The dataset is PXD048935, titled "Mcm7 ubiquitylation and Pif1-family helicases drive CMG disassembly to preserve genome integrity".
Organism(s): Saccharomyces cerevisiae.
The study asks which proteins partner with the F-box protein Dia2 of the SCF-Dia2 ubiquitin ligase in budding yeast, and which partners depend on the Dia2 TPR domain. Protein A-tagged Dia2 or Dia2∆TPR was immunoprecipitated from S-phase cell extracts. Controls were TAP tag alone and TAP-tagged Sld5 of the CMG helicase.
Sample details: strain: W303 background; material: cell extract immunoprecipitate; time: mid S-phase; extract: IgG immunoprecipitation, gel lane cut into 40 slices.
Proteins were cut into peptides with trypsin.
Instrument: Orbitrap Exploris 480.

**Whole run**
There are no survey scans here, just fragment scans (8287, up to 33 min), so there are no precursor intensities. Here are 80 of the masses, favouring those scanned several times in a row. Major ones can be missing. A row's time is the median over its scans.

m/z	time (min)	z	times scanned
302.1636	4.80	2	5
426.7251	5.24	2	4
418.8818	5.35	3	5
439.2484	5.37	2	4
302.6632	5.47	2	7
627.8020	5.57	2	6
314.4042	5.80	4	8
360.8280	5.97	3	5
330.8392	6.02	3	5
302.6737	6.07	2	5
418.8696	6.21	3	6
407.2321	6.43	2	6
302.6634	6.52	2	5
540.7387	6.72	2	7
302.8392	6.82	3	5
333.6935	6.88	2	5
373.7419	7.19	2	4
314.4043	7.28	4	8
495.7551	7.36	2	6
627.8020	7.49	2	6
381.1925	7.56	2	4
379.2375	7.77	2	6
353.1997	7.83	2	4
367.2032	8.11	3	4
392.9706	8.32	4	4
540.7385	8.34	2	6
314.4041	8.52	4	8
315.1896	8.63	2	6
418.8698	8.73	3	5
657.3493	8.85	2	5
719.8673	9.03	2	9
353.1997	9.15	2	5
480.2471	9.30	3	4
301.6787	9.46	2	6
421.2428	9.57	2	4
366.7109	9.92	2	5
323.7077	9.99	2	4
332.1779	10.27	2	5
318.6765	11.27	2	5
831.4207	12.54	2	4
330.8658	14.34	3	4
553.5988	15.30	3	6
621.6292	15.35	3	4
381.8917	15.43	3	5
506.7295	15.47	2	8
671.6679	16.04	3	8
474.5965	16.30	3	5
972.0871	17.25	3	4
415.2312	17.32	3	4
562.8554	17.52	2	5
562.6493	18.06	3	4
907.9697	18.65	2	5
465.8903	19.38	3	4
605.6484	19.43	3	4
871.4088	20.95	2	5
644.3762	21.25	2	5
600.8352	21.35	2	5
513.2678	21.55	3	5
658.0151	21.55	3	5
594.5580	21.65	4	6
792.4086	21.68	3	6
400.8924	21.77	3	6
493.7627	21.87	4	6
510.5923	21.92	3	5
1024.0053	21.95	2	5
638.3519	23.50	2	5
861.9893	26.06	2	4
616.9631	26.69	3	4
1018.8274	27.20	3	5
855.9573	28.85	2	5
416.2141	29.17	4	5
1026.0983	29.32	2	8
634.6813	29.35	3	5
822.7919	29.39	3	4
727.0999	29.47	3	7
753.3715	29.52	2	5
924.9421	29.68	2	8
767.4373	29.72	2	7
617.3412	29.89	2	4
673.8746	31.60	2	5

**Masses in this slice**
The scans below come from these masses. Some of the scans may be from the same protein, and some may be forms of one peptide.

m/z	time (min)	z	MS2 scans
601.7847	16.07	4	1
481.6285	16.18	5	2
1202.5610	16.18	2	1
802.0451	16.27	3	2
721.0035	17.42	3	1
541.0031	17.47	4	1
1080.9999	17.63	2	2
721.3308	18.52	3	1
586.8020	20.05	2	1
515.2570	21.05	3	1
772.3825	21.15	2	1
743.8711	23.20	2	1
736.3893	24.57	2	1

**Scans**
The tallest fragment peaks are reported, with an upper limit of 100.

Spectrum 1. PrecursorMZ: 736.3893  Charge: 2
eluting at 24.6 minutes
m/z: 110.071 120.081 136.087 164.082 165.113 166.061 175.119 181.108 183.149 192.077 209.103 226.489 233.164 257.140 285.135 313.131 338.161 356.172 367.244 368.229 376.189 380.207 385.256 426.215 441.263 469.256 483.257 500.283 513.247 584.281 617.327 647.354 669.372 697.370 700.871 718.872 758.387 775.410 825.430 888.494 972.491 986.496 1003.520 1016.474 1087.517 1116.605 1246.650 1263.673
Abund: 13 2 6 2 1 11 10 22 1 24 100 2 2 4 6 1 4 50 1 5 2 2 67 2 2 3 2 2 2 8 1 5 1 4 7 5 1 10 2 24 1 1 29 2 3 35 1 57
Possible peptides:
1. AHFIDLQFDPLR: 99%
Peak labels:
mz,ion
110.071,imm(H)
120.081,imm(F)
175.119,y1
181.108,a2
209.103,b2
257.140,int(HF-CO)
285.135,int(HF)
338.161,b3-H2O
356.172,b3
367.244,y3-H2O
368.229,y3-NH3
376.189,int(FID)
385.256,y3
441.263,a4
469.256,b4
483.257,y4-NH3
500.283,y4
513.247,int(HFID)
584.281,b5
647.354,y5
669.372,a6
697.370,b6
700.871,y11²⁺
758.387,y6-NH3
775.410,y6
825.430,b7
888.494,y7
972.491,b8
986.496,y8-NH3
1003.520,y8
1087.517,b9
1116.605,y9
1246.650,y10-NH3
1263.673,y10

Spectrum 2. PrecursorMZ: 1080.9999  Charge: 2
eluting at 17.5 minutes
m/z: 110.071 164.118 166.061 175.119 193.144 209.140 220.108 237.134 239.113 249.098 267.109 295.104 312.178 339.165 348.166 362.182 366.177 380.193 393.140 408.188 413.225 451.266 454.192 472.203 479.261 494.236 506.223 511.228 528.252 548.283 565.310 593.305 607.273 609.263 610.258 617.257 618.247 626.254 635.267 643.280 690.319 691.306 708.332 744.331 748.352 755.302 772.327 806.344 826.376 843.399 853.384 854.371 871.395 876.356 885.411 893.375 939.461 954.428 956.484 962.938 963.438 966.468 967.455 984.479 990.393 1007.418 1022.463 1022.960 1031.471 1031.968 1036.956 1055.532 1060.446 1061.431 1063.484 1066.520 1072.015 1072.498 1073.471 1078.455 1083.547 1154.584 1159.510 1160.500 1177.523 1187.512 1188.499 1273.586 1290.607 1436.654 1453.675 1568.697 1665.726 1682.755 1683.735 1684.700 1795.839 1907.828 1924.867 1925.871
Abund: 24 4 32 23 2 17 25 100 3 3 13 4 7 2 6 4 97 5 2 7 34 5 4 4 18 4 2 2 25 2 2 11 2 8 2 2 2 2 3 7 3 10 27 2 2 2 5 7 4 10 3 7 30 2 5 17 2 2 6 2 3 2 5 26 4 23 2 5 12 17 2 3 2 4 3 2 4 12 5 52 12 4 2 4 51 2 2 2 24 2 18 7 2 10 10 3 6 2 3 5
Possible peptides:
1. VHELNDYIVANSYDDTHR: 99%
Peak labels:
mz,ion
110.071,imm(H)
175.119,y1
209.140,a2
237.134,b2
239.113,int(TH)
249.098,int(HE-H2O)
267.109,int(HE)
312.178,y2
348.166,b3-H2O
362.182,int(HEL-H2O)
366.177,b3
380.193,int(HEL)
393.140,int(NDY)
413.225,y3
451.266,a4
472.203,int(ELND)
479.261,b4
494.236,int(HELN)
506.223,int(LNDY)
511.228,y4-NH3
528.252,y4
565.310,a5
593.305,b5
626.254,y5-NH3
643.280,y5
690.319,b6-H2O
691.306,b6-NH3
708.332,b6
806.344,y6
843.399,a7
853.384,b7-H2O
854.371,b7-NH3
871.395,b7
876.356,y7-NH3
893.375,y7
954.428,y16-NH3²⁺
956.484,a8
962.938,y16²⁺
963.438,y16²⁺ iso1
966.468,b8-H2O
967.455,b8-NH3
984.479,b8
990.393,y8-NH3
1007.418,y8
1022.463,y17-H2O²⁺
1022.960,y17-NH3²⁺
1031.471,y17²⁺
1031.968,y17²⁺ iso1
1060.446,y9-H2O
1061.431,y9-NH3
1066.520,b9-NH3
1072.498,p-NH3²⁺
1078.455,y9
1083.547,b9
1154.584,b10
1159.510,y10-H2O
1160.500,y10-NH3
1177.523,y10
1273.586,y11-NH3
1290.607,y11
1436.654,y12-NH3
1453.675,y12
1568.697,y13
1665.726,y14-NH3
1682.755,y14
1795.839,y15
1907.828,y16-NH3
1924.867,y16
1925.871,y16 iso1

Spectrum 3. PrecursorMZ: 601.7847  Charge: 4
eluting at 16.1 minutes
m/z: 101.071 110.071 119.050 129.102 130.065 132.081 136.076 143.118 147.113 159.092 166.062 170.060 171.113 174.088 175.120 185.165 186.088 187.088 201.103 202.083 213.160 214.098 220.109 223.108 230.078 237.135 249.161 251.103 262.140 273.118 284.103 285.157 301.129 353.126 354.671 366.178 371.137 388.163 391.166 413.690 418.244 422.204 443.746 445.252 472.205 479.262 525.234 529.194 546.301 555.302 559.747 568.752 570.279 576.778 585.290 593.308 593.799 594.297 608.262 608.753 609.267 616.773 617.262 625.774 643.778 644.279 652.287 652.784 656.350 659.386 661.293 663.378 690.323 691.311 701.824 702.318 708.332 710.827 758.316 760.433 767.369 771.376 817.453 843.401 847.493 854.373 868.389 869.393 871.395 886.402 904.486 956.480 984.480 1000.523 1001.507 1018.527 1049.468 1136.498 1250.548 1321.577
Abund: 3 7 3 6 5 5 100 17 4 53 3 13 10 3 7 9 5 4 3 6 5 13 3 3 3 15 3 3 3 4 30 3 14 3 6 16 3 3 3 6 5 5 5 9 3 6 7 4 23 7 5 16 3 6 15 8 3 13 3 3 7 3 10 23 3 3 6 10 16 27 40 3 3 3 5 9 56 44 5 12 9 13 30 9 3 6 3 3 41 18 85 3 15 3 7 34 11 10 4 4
Against scan 2, this peptide measures about 243.12 Da heavier. Recurring here: scan 2's b2, b3, b4, b5, b6, b7 and b8. Moved by the same mass: that scan's y1 to 418.244 (y3 here), y2 to 555.302 (y4 here), y3 to 656.350 (y5 here), y4 to 771.376 (y6 here), y5 to 886.402 (y7 here).
Possible peptides:
1. VHELNDYIVANSYDDTHRDK: 99%
Peak labels:
mz,ion
110.071,imm(H)
129.102,y1-H2O
136.076,imm(Y)
143.118,int(VA-CO)
147.113,y1
171.113,int(VA)
174.088,int(NS-CO)
185.165,int(IV-CO)
186.088,int(AN)
202.083,int(NS)
213.160,int(IV)
223.108,int(SY-CO)
230.078,int(ND)
237.135,b2
251.103,int(SY)
262.140,y2
273.118,int(ANS)
285.157,int(VAN)
354.671,b6²⁺
366.178,b3
418.244,y3
472.205,int(ELND)
479.262,b4
525.234,y8²⁺
555.302,y4
559.747,y9-H2O²⁺
568.752,y9²⁺
593.308,b5
616.773,y10-H2O²⁺
617.262,y10-NH3²⁺
625.774,y10²⁺
652.287,y11-H2O²⁺
652.784,y11-NH3²⁺
656.350,y5
661.293,y11²⁺
690.323,b6-H2O
691.311,b6-NH3
701.824,y12-H2O²⁺
702.318,y12-NH3²⁺
708.332,b6
710.827,y12²⁺
767.369,y13²⁺
771.376,y6
843.401,a7
854.373,b7-NH3
868.389,y7-H2O
871.395,b7
886.402,y7
956.480,a8
984.480,b8
1049.468,y8
1136.498,y9
1250.548,y10
1321.577,y11

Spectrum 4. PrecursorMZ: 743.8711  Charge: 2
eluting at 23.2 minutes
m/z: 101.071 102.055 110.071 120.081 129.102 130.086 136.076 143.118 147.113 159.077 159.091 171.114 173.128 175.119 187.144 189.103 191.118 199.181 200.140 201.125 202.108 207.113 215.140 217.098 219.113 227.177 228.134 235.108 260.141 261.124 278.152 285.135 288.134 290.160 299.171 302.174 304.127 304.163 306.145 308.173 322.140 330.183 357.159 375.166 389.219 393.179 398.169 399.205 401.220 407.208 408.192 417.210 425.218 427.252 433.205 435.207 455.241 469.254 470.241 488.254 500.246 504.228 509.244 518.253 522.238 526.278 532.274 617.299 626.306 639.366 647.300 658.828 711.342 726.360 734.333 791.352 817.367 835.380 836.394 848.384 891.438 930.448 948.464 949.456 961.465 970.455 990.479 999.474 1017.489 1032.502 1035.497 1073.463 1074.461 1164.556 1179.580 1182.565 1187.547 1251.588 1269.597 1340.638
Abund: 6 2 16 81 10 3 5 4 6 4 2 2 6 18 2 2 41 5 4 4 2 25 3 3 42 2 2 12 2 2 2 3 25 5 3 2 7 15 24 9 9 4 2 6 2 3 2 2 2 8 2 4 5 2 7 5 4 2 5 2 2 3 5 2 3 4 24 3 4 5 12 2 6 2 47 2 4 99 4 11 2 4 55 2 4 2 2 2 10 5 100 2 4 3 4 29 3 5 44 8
Possible peptides:
1. GLHFALPCADDTVK: 45%
2. something unlisted: 55%
Peak labels:
mz,ion
110.071,imm(H)
120.081,imm(F)
129.102,y1-H2O
130.086,y1-NH3
143.118,a2
147.113,y1
171.114,b2
290.160,b3-H2O
308.173,b3
455.241,b4
526.278,b5
639.366,b6
658.828,y12²⁺
848.384,y8
961.465,y9
1032.502,y10
1179.580,y11
1340.638,b13

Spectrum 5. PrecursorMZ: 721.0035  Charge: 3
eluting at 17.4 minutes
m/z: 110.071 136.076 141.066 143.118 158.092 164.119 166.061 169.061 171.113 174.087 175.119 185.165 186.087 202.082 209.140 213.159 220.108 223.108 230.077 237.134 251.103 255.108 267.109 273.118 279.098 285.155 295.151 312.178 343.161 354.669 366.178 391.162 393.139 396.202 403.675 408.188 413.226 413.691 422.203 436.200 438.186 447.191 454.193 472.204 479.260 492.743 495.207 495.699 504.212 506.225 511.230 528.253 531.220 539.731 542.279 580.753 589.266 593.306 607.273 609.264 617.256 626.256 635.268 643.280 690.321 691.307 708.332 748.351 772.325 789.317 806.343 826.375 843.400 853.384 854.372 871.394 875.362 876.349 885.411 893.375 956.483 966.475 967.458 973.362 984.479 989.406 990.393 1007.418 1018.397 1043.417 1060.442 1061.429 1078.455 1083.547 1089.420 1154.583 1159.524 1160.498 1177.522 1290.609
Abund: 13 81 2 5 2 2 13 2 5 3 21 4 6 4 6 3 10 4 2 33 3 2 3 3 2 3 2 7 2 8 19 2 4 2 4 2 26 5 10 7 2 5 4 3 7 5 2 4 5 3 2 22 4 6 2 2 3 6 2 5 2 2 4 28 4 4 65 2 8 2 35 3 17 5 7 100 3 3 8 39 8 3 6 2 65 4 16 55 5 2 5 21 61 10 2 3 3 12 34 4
The same neutral mass as scan 2, in a different charge state and at about the same time. The peaks in common include scan 2's y4, y5, y6, y7, y8, y9, y10 and y11.
Possible peptides:
1. VHELNDYIVANSYDDTHR: 99%
Peak labels:
mz,ion
110.071,imm(H)
136.076,imm(Y)
143.118,int(VA-CO)
158.092,y1-NH3
171.113,int(VA)
174.087,int(NS-CO)
175.119,y1
185.165,int(IV-CO)
186.087,int(AN)
202.082,int(NS)
209.140,a2
213.159,int(IV)
223.108,int(SY-CO)
230.077,int(ND)
237.134,b2
251.103,int(SY)
255.108,int(ANS-H2O)
267.109,int(HE)
273.118,int(ANS)
279.098,int(DY)
285.155,int(VAN)
295.151,y2-NH3
312.178,y2
343.161,int(LND)
354.669,b6²⁺
366.178,b3
393.139,int(NDY)
396.202,y3-NH3
403.675,y6²⁺
413.226,y3
436.200,b7²⁺
438.186,y7-H2O²⁺
447.191,y7²⁺
472.204,int(ELND)
479.260,b4
492.743,b8²⁺
495.207,y8-H2O²⁺
495.699,y8-NH3²⁺
504.212,y8²⁺
506.225,int(LNDY)
511.230,y4-NH3
528.253,y4
531.220,y9-NH3²⁺
539.731,y9²⁺
542.279,b9²⁺
580.753,y10-NH3²⁺
589.266,y10²⁺
593.306,b5
626.256,y5-NH3
643.280,y5
690.321,b6-H2O
691.307,b6-NH3
708.332,b6
789.317,y6-NH3
806.343,y6
843.400,a7
853.384,b7-H2O
854.372,b7-NH3
871.394,b7
875.362,y7-H2O
876.349,y7-NH3
893.375,y7
956.483,a8
966.475,b8-H2O
967.458,b8-NH3
984.479,b8
989.406,y8-H2O
990.393,y8-NH3
1007.418,y8
1060.442,y9-H2O
1061.429,y9-NH3
1078.455,y9
1083.547,b9
1154.583,b10
1160.498,y10-NH3
1177.522,y10
1290.609,y11

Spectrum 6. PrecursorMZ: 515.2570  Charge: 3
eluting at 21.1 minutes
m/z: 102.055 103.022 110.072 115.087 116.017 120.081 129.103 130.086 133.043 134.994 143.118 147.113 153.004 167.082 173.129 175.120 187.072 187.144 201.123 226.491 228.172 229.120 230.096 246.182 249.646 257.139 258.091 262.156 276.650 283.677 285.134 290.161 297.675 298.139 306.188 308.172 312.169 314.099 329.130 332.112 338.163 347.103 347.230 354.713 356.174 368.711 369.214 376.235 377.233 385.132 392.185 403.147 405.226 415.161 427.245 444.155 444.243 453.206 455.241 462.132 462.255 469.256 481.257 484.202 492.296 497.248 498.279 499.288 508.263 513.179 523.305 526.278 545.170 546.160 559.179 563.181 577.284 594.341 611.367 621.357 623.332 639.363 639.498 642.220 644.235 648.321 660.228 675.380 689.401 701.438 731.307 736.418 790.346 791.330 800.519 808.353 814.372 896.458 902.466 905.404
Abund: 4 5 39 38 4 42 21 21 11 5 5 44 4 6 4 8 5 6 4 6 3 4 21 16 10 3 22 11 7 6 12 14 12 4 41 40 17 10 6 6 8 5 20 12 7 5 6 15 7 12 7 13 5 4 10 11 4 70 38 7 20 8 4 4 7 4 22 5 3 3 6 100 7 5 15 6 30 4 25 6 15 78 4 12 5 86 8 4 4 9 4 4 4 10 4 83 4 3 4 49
Possible peptides:
1. GLHFALPC(cam)ADDTVK: 99%
Peak labels:
mz,ion
110.072,imm(H)
120.081,imm(F)
129.103,y1-H2O
130.086,y1-NH3
133.043,imm(C(cam))
143.118,a2
147.113,y1
173.129,int(TV-CO)
187.072,int(AD)
201.123,int(TV)
228.172,y2-H2O
230.096,int(PC(cam)-CO)
246.182,y2
257.139,int(HF-CO)
258.091,int(PC(cam))
285.134,int(HF)
290.161,b3-H2O
308.172,b3
314.099,int(DDT-H2O)
329.130,int(PC(cam)A)
332.112,int(DDT)
347.103,int(C(cam)AD)
347.230,y3
356.174,int(HFA)
368.711,b7²⁺
403.147,int(ADDT)
427.245,a4
444.155,int(PC(cam)AD)
444.243,y4-H2O
453.206,y8²⁺
455.241,b4
462.132,int(C(cam)ADD)
462.255,y4
469.256,int(LHFA)
508.263,b5-H2O
526.278,b5
559.179,int(PC(cam)ADD)
577.284,y5
611.367,a6
621.357,b6-H2O
639.363,b6
648.321,y6
660.228,int(PC(cam)ADDT)
736.418,b7
790.346,y7-H2O
791.330,y7-NH3
808.353,y7
905.404,y8

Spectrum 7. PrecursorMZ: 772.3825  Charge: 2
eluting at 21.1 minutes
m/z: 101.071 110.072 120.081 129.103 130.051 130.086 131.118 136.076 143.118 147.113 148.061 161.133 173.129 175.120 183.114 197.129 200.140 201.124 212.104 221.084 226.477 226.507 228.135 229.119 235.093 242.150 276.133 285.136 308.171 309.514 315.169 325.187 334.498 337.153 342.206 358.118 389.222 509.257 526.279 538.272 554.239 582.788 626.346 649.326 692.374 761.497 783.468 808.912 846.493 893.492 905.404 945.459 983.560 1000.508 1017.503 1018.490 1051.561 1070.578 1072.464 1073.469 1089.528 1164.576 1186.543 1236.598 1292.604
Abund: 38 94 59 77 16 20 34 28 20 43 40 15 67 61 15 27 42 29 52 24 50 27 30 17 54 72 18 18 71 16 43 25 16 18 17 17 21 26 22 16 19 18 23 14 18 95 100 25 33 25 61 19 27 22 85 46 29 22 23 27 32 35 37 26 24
The same neutral mass as scan 6, in a different charge state and at about the same time. Shared peaks include that scan's b3, b5, y1 and y8.
Possible peptides:
1. GLHFALPC(cam)ADDTVK: 90%
Peak labels:
mz,ion
110.072,imm(H)
120.081,imm(F)
129.103,y1-H2O
130.086,y1-NH3
143.118,a2
147.113,y1
308.171,b3
526.279,b5
905.404,y8
1018.490,y9
1089.528,y10
1236.598,y11

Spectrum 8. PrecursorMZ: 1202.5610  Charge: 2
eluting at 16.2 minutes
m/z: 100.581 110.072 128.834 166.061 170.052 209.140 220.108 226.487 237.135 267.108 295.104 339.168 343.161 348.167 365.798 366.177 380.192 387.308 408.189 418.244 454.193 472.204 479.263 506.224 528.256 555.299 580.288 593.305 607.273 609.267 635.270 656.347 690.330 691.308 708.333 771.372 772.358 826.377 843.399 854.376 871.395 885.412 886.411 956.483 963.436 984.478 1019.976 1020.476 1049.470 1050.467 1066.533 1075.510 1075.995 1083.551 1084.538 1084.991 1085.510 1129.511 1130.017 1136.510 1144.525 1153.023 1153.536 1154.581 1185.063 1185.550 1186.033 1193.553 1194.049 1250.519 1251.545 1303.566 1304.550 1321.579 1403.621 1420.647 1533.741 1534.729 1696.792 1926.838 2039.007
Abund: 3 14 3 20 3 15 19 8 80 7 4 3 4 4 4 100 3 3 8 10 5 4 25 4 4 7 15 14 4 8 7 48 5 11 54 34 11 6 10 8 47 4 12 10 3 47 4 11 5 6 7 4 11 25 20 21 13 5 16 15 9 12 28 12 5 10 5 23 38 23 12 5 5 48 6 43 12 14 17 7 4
Same neutral mass as scan 3, in a different charge state and at about the same time. Recurring here: scan 3's y3, y4, y5, y6, y7, y8, y9 and y11.
Possible peptides:
1. VHELNDYIVANSYDDTHRDK: 99%
Peak labels:
mz,ion
110.072,imm(H)
209.140,a2
237.135,b2
267.108,int(HE)
343.161,int(LND)
348.167,b3-H2O
366.177,b3
380.192,int(HEL)
418.244,y3
472.204,int(ELND)
479.263,b4
506.224,int(LNDY)
555.299,y4
593.305,b5
656.347,y5
691.308,b6-NH3
708.333,b6
771.372,y6
843.399,a7
854.376,b7-NH3
871.395,b7
886.411,y7
956.483,a8
963.436,y16²⁺
984.478,b8
1019.976,y17²⁺
1049.470,y8
1050.467,y8 iso1
1075.995,y18-NH3²⁺
1083.551,b9
1129.511,b19²⁺
1136.510,y9
1144.525,y19-NH3²⁺
1153.023,y19²⁺
1154.581,b10
1193.553,p-H2O²⁺
1194.049,p-NH3²⁺
1303.566,y11-H2O
1304.550,y11-NH3
1321.579,y11
1403.621,y12-NH3
1420.647,y12
1533.741,y13
1696.792,y14

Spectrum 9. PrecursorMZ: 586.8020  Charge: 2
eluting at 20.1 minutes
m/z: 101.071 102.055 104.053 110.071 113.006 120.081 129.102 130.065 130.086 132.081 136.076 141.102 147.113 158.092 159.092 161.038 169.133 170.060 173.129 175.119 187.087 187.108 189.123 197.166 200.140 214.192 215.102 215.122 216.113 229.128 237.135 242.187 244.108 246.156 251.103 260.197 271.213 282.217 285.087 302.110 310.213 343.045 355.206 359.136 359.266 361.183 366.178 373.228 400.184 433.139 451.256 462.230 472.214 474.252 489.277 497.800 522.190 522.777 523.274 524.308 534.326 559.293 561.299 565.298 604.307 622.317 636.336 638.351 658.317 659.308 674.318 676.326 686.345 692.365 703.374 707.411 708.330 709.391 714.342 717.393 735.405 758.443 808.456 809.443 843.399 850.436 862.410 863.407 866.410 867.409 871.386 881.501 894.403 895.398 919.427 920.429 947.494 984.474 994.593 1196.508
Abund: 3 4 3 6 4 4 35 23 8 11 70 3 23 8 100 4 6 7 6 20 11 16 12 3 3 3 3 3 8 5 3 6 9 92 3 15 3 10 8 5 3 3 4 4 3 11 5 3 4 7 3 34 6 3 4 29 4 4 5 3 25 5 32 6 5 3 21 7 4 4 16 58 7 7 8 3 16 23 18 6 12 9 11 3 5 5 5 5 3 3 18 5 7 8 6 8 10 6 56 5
Possible peptides:
1. VHELNDYIVA: 40%
2. something unlisted: 60%
Peak labels:
mz,ion
102.055,imm(E)
110.071,imm(H)
136.076,imm(Y)
189.123,y2
237.135,b2
366.178,b3
676.326,y6-H2O
708.330,b6
843.399,a7
871.386,b7
919.427,y8-NH3
984.474,b8

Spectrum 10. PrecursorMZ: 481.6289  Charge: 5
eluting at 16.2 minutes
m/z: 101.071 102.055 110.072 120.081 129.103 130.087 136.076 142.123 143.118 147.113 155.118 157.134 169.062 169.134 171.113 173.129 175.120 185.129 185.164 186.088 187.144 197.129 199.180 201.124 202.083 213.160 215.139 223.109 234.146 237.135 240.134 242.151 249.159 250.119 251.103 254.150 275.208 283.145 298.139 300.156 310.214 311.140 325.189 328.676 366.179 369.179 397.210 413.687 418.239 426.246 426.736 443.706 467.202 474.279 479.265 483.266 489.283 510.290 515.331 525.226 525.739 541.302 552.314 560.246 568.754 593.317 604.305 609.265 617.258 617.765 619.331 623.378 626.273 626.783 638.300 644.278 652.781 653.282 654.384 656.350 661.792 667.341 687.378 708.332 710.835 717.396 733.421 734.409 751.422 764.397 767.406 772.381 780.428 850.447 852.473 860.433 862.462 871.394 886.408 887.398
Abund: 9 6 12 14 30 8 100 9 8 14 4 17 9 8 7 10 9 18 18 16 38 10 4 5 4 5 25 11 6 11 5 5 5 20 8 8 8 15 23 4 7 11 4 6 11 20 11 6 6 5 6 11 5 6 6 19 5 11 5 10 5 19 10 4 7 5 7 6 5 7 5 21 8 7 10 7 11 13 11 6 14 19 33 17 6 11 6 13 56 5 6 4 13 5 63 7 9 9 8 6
Same neutral mass as scan 8, in a different charge state and at about the same time. Recurring here: that scan's b2, b3, b4, b6, b7, y3, y5 and y7.
Possible peptides:
1. VHELNDYIVANSYDDTHRDK: 99%
Peak labels:
mz,ion
102.055,imm(E)
110.072,imm(H)
129.103,y1-H2O
130.087,y1-NH3
136.076,imm(Y)
147.113,y1
237.135,b2
240.134,b4²⁺
328.676,y5²⁺
366.179,b3
418.239,y3
443.706,y7²⁺
479.265,b4
560.246,y9-NH3²⁺
568.754,y9²⁺
617.258,y10-NH3²⁺
617.765,y10-NH3²⁺ iso1
652.781,y11-NH3²⁺
653.282,y11-NH3²⁺ iso1
656.350,y5
708.332,b6
710.835,y12²⁺
871.394,b7
886.408,y7

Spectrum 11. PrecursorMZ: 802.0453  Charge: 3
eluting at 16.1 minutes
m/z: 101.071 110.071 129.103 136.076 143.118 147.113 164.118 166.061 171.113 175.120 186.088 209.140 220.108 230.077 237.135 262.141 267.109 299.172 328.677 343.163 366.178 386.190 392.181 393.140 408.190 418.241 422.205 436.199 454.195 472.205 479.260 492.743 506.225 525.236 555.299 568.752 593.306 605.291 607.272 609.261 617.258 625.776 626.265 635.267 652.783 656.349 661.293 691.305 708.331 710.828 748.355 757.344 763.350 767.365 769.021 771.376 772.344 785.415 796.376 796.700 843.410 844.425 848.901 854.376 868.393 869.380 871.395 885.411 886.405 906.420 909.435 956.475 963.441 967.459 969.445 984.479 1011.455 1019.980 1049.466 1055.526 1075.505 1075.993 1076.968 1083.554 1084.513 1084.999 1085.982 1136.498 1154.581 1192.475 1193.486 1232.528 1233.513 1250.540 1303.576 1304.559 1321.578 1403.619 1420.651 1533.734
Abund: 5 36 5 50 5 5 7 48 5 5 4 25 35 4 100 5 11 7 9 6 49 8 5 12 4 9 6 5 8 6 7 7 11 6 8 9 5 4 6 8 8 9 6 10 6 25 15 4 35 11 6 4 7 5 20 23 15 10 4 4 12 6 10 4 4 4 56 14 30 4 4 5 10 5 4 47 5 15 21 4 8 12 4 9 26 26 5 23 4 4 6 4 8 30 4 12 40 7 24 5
The same neutral mass as scan 3, at another charge and at about the same time. The peaks in common include scan 3's y9, y9²⁺, y10, y10²⁺, y11, y11²⁺, y12²⁺ and y13²⁺.
Possible peptides:
1. VHELNDYIVANSYDDTHRDK: 99%
Peak labels:
mz,ion
110.071,imm(H)
129.103,y1-H2O
136.076,imm(Y)
143.118,int(VA-CO)
147.113,y1
171.113,int(VA)
186.088,int(AN)
209.140,a2
230.077,int(ND)
237.135,b2
262.141,y2
267.109,int(HE)
328.677,y5²⁺
343.163,int(LND)
366.178,b3
386.190,y6²⁺
392.181,int(DYI)
393.140,int(NDY)
418.241,y3
436.199,b7²⁺
472.205,int(ELND)
479.260,b4
492.743,b8²⁺
506.225,int(LNDY)
525.236,y8²⁺
555.299,y4
568.752,y9²⁺
593.306,b5
617.258,y10-NH3²⁺
625.776,y10²⁺
652.783,y11-NH3²⁺
656.349,y5
661.293,y11²⁺
691.305,b6-NH3
708.331,b6
710.828,y12²⁺
767.365,y13²⁺
769.021,y19³⁺
771.376,y6
796.376,p-NH3³⁺
848.901,y14²⁺
854.376,b7-NH3
868.393,y7-H2O
869.380,y7-NH3
871.395,b7
886.405,y7
906.420,y15²⁺
963.441,y16²⁺
967.459,b8-NH3
984.479,b8
1011.455,y17-NH3²⁺
1019.980,y17²⁺
1049.466,y8
1075.505,y18-H2O²⁺
1075.993,y18-NH3²⁺
1083.554,b9
1136.498,y9
1154.581,b10
1232.528,y10-H2O
1233.513,y10-NH3
1250.540,y10
1303.576,y11-H2O
1304.559,y11-NH3
1321.578,y11
1403.619,y12-NH3
1420.651,y12
1533.734,y13

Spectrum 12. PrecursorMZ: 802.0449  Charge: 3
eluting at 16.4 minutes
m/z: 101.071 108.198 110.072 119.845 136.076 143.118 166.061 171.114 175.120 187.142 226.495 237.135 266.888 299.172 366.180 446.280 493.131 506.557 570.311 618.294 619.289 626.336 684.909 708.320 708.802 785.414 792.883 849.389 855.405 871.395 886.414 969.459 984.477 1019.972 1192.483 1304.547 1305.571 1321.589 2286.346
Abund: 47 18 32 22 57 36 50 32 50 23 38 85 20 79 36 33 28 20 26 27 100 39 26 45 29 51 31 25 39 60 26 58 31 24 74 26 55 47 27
The same precursor as scan 11 and at about the same time. The peaks in common include that scan's b2, b3, b6, b7, b8, y7, y11 and y17²⁺.
Possible peptides:
1. VHELNDYIVANSYDDTHRDK: 90%
Peak labels:
mz,ion
110.072,imm(H)
136.076,imm(Y)
237.135,b2
366.180,b3
708.320,b6
871.395,b7
886.414,y7
984.477,b8
1019.972,y17²⁺
1304.547,y11-NH3
1321.589,y11

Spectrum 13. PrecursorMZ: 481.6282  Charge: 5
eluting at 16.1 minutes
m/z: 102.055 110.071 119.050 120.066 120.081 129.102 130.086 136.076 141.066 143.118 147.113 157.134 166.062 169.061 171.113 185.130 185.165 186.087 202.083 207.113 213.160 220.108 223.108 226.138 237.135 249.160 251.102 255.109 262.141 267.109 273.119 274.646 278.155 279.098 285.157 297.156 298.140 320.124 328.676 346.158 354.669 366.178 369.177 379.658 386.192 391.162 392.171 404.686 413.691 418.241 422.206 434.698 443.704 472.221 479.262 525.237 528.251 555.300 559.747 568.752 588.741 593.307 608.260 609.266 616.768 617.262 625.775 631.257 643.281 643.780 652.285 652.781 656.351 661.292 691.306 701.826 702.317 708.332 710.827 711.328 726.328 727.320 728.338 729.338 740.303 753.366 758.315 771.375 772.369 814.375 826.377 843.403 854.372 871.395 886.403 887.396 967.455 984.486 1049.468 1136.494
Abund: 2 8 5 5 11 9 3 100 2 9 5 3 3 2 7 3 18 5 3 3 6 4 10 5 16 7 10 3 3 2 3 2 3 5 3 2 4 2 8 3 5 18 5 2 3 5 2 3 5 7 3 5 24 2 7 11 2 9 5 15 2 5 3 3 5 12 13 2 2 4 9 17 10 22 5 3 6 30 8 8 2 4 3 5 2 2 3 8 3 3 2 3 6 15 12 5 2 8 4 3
Same neutral mass as scan 8, at another charge and at about the same time. The peaks in common include scan 8's b8, y3, y4, y5, y6, y7, y8 and y9.
Possible peptides:
1. VHELNDYIVANSYDDTHRDK: 99%
Peak labels:
mz,ion
102.055,imm(E)
110.071,imm(H)
129.102,y1-H2O
130.086,y1-NH3
136.076,imm(Y)
143.118,int(VA-CO)
147.113,y1
171.113,int(VA)
185.165,int(IV-CO)
186.087,int(AN)
202.083,int(NS)
213.160,int(IV)
223.108,int(SY-CO)
237.135,b2
251.102,int(SY)
255.109,int(ANS-H2O)
262.141,y2
267.109,int(HE)
273.119,int(ANS)
278.155,y4²⁺
279.098,int(DY)
285.157,int(VAN)
297.156,b5²⁺
328.676,y5²⁺
346.158,b6-NH3²⁺
354.669,b6²⁺
366.178,b3
386.192,y6²⁺
418.241,y3
434.698,y7-H2O²⁺
443.704,y7²⁺
479.262,b4
525.237,y8²⁺
555.300,y4
559.747,y9-H2O²⁺
568.752,y9²⁺
593.307,b5
616.768,y10-H2O²⁺
617.262,y10-NH3²⁺
625.775,y10²⁺
652.285,y11-H2O²⁺
652.781,y11-NH3²⁺
656.351,y5
661.292,y11²⁺
691.306,b6-NH3
701.826,y12-H2O²⁺
702.317,y12-NH3²⁺
708.332,b6
710.827,y12²⁺
711.328,y12²⁺ iso1
753.366,y6-H2O
771.375,y6
843.403,a7
854.372,b7-NH3
871.395,b7
886.403,y7
967.455,b8-NH3
984.486,b8
1049.468,y8
1136.494,y9

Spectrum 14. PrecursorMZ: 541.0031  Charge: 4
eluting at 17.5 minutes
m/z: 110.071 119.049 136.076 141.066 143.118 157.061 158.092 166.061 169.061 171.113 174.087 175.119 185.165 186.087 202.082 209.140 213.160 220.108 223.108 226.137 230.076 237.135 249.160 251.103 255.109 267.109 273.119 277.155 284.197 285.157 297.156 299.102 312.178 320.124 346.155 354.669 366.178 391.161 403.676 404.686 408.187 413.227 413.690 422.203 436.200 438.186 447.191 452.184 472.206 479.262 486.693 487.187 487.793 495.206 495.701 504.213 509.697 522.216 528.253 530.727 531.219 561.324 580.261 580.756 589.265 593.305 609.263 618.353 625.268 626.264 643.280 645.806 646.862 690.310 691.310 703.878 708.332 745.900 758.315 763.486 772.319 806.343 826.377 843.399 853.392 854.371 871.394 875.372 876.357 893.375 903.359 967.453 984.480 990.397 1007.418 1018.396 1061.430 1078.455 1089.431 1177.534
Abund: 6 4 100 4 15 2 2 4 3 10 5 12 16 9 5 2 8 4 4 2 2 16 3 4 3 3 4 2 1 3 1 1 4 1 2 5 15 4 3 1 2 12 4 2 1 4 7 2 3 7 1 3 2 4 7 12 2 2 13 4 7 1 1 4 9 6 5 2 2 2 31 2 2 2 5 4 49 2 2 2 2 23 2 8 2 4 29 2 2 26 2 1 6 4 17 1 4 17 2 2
Same neutral mass as scan 2, at another charge and at about the same time. Shared peaks include scan 2's y3, y4, y5, y6, y7, y8, y9 and y10.
Possible peptides:
1. VHELNDYIVANSYDDTHR: 99%
Peak labels:
mz,ion
110.071,imm(H)
136.076,imm(Y)
143.118,int(VA-CO)
158.092,y1-NH3
171.113,int(VA)
174.087,int(NS-CO)
175.119,y1
185.165,int(IV-CO)
186.087,int(AN)
202.082,int(NS)
209.140,a2
213.160,int(IV)
223.108,int(SY-CO)
230.076,int(ND)
237.135,b2
249.160,int(YI-CO)
251.103,int(SY)
255.109,int(ANS-H2O)
267.109,int(HE)
273.119,int(ANS)
277.155,int(YI)
284.197,int(IVA)
285.157,int(VAN)
297.156,b5²⁺
312.178,y2
346.155,b6-NH3²⁺
354.669,b6²⁺
366.178,b3
403.676,y6²⁺
413.227,y3
436.200,b7²⁺
438.186,y7-H2O²⁺
447.191,y7²⁺
472.206,int(ELND)
479.262,b4
495.206,y8-H2O²⁺
495.701,y8-NH3²⁺
504.213,y8²⁺
528.253,y4
530.727,y9-H2O²⁺
531.219,y9-NH3²⁺
580.261,y10-H2O²⁺
580.756,y10-NH3²⁺
589.265,y10²⁺
593.305,b5
625.268,y5-H2O
643.280,y5
645.806,y11²⁺
691.310,b6-NH3
708.332,b6
806.343,y6
843.399,a7
853.392,b7-H2O
854.371,b7-NH3
871.394,b7
875.372,y7-H2O
876.357,y7-NH3
893.375,y7
967.453,b8-NH3
984.480,b8
990.397,y8-NH3
1007.418,y8
1061.430,y9-NH3
1078.455,y9
1177.534,y10

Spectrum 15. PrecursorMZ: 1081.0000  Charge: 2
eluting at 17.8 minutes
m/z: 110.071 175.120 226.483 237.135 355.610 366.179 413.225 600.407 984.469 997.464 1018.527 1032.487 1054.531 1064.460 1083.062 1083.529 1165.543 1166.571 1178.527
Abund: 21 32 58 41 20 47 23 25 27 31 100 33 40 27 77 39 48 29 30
Same precursor as scan 2 and at about the same time. The peaks in common include scan 2's b2, b3, b8, b9, y1 and y3.
Possible peptides:
1. VHELNDYIVANSYDDTHR: 90%
Peak labels:
mz,ion
110.071,imm(H)
175.120,y1
237.135,b2
366.179,b3
413.225,y3
984.469,b8
1083.529,b9

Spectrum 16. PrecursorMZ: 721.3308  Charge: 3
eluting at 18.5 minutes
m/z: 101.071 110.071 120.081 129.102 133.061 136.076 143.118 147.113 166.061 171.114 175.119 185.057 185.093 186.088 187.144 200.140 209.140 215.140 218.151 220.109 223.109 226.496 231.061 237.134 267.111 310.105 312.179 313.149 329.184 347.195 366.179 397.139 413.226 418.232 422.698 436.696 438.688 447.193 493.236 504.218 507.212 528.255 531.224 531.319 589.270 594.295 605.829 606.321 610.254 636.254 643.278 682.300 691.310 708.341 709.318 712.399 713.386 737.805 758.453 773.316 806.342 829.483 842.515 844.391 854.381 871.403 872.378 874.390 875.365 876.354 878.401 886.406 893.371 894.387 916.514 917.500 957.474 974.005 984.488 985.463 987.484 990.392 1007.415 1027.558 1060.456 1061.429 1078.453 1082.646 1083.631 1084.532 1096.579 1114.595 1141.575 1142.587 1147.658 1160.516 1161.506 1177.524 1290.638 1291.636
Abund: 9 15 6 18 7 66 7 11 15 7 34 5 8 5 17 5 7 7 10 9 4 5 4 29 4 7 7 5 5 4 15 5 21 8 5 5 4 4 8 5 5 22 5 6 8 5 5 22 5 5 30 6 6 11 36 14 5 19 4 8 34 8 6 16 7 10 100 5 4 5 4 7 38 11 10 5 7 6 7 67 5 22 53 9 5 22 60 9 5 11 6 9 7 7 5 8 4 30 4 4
Relative to scan 5, the neutral mass is about 0.98 Da heavier. Recurring here: that scan's y6, y7, y7²⁺, y8, y8²⁺, y9, y10 and y10²⁺. Shifted by that mass, divided by the ion's charge: that scan's b5 to 594.295, b6 to 709.318, b7 to 872.378, b7²⁺ to 436.696, b8 to 985.463.
Possible peptides:
1. VHELN(deam)DYIVANSYDDTHR: 95%
Peak labels:
mz,ion
110.071,imm(H)
136.076,imm(Y)
143.118,int(VA-CO)
171.114,int(VA)
175.119,y1
186.088,int(AN)
209.140,a2
231.061,int(N(deam)D)
237.134,b2
267.111,int(HE)
312.179,y2
366.179,b3
413.226,y3
436.696,b7²⁺
447.193,y7²⁺
493.236,b8²⁺
504.218,y8²⁺
507.212,int(LN(deam)DY)
528.255,y4
531.224,y9-NH3²⁺
589.270,y10²⁺
594.295,b5
643.278,y5
691.310,b6-H2O
709.318,b6
806.342,y6
854.381,b7-H2O
872.378,b7
875.365,y7-H2O
876.354,y7-NH3
893.371,y7
957.474,a8
985.463,b8
990.392,y8-NH3
1007.415,y8
1060.456,y9-H2O
1061.429,y9-NH3
1078.453,y9
1084.532,b9
1160.516,y10-NH3
1177.524,y10

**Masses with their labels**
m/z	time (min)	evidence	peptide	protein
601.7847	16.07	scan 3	VHELNDYIVANSYDDTHRDK	CTF4
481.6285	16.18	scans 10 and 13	VHELNDYIVANSYDDTHRDK	CTF4
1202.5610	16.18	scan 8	VHELNDYIVANSYDDTHRDK	CTF4
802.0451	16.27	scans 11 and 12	VHELNDYIVANSYDDTHRDK	CTF4
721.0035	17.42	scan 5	VHELNDYIVANSYDDTHR	CTF4
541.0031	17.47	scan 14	VHELNDYIVANSYDDTHR	CTF4
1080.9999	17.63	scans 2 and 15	VHELNDYIVANSYDDTHR	CTF4
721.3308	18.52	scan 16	VHELN(deam)DYIVANSYDDTHR	CTF4
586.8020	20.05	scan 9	VHELNDYIVA (only a guess)	CTF4, if the peptide is right
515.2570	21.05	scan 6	GLHFALPC(cam)ADDTVK	CTF4
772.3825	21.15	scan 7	GLHFALPC(cam)ADDTVK	CTF4
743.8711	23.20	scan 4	GLHFALPCADDTVK (only a guess)	CTF4, if the peptide is right
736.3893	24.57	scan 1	AHFIDLQFDPLR	CTF4

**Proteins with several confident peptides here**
- Scans 1, 2, 3, 5, 6, 7, 8, 10, 11, 12, 13, 14, 15 and 16: 4 peptides of DNA polymerase alpha-binding protein (CTF4, Q01454). These scans cover residues 173-192, 241-254 and 276-287 of its 927 residues. Scans 4 and 9 may belong here too.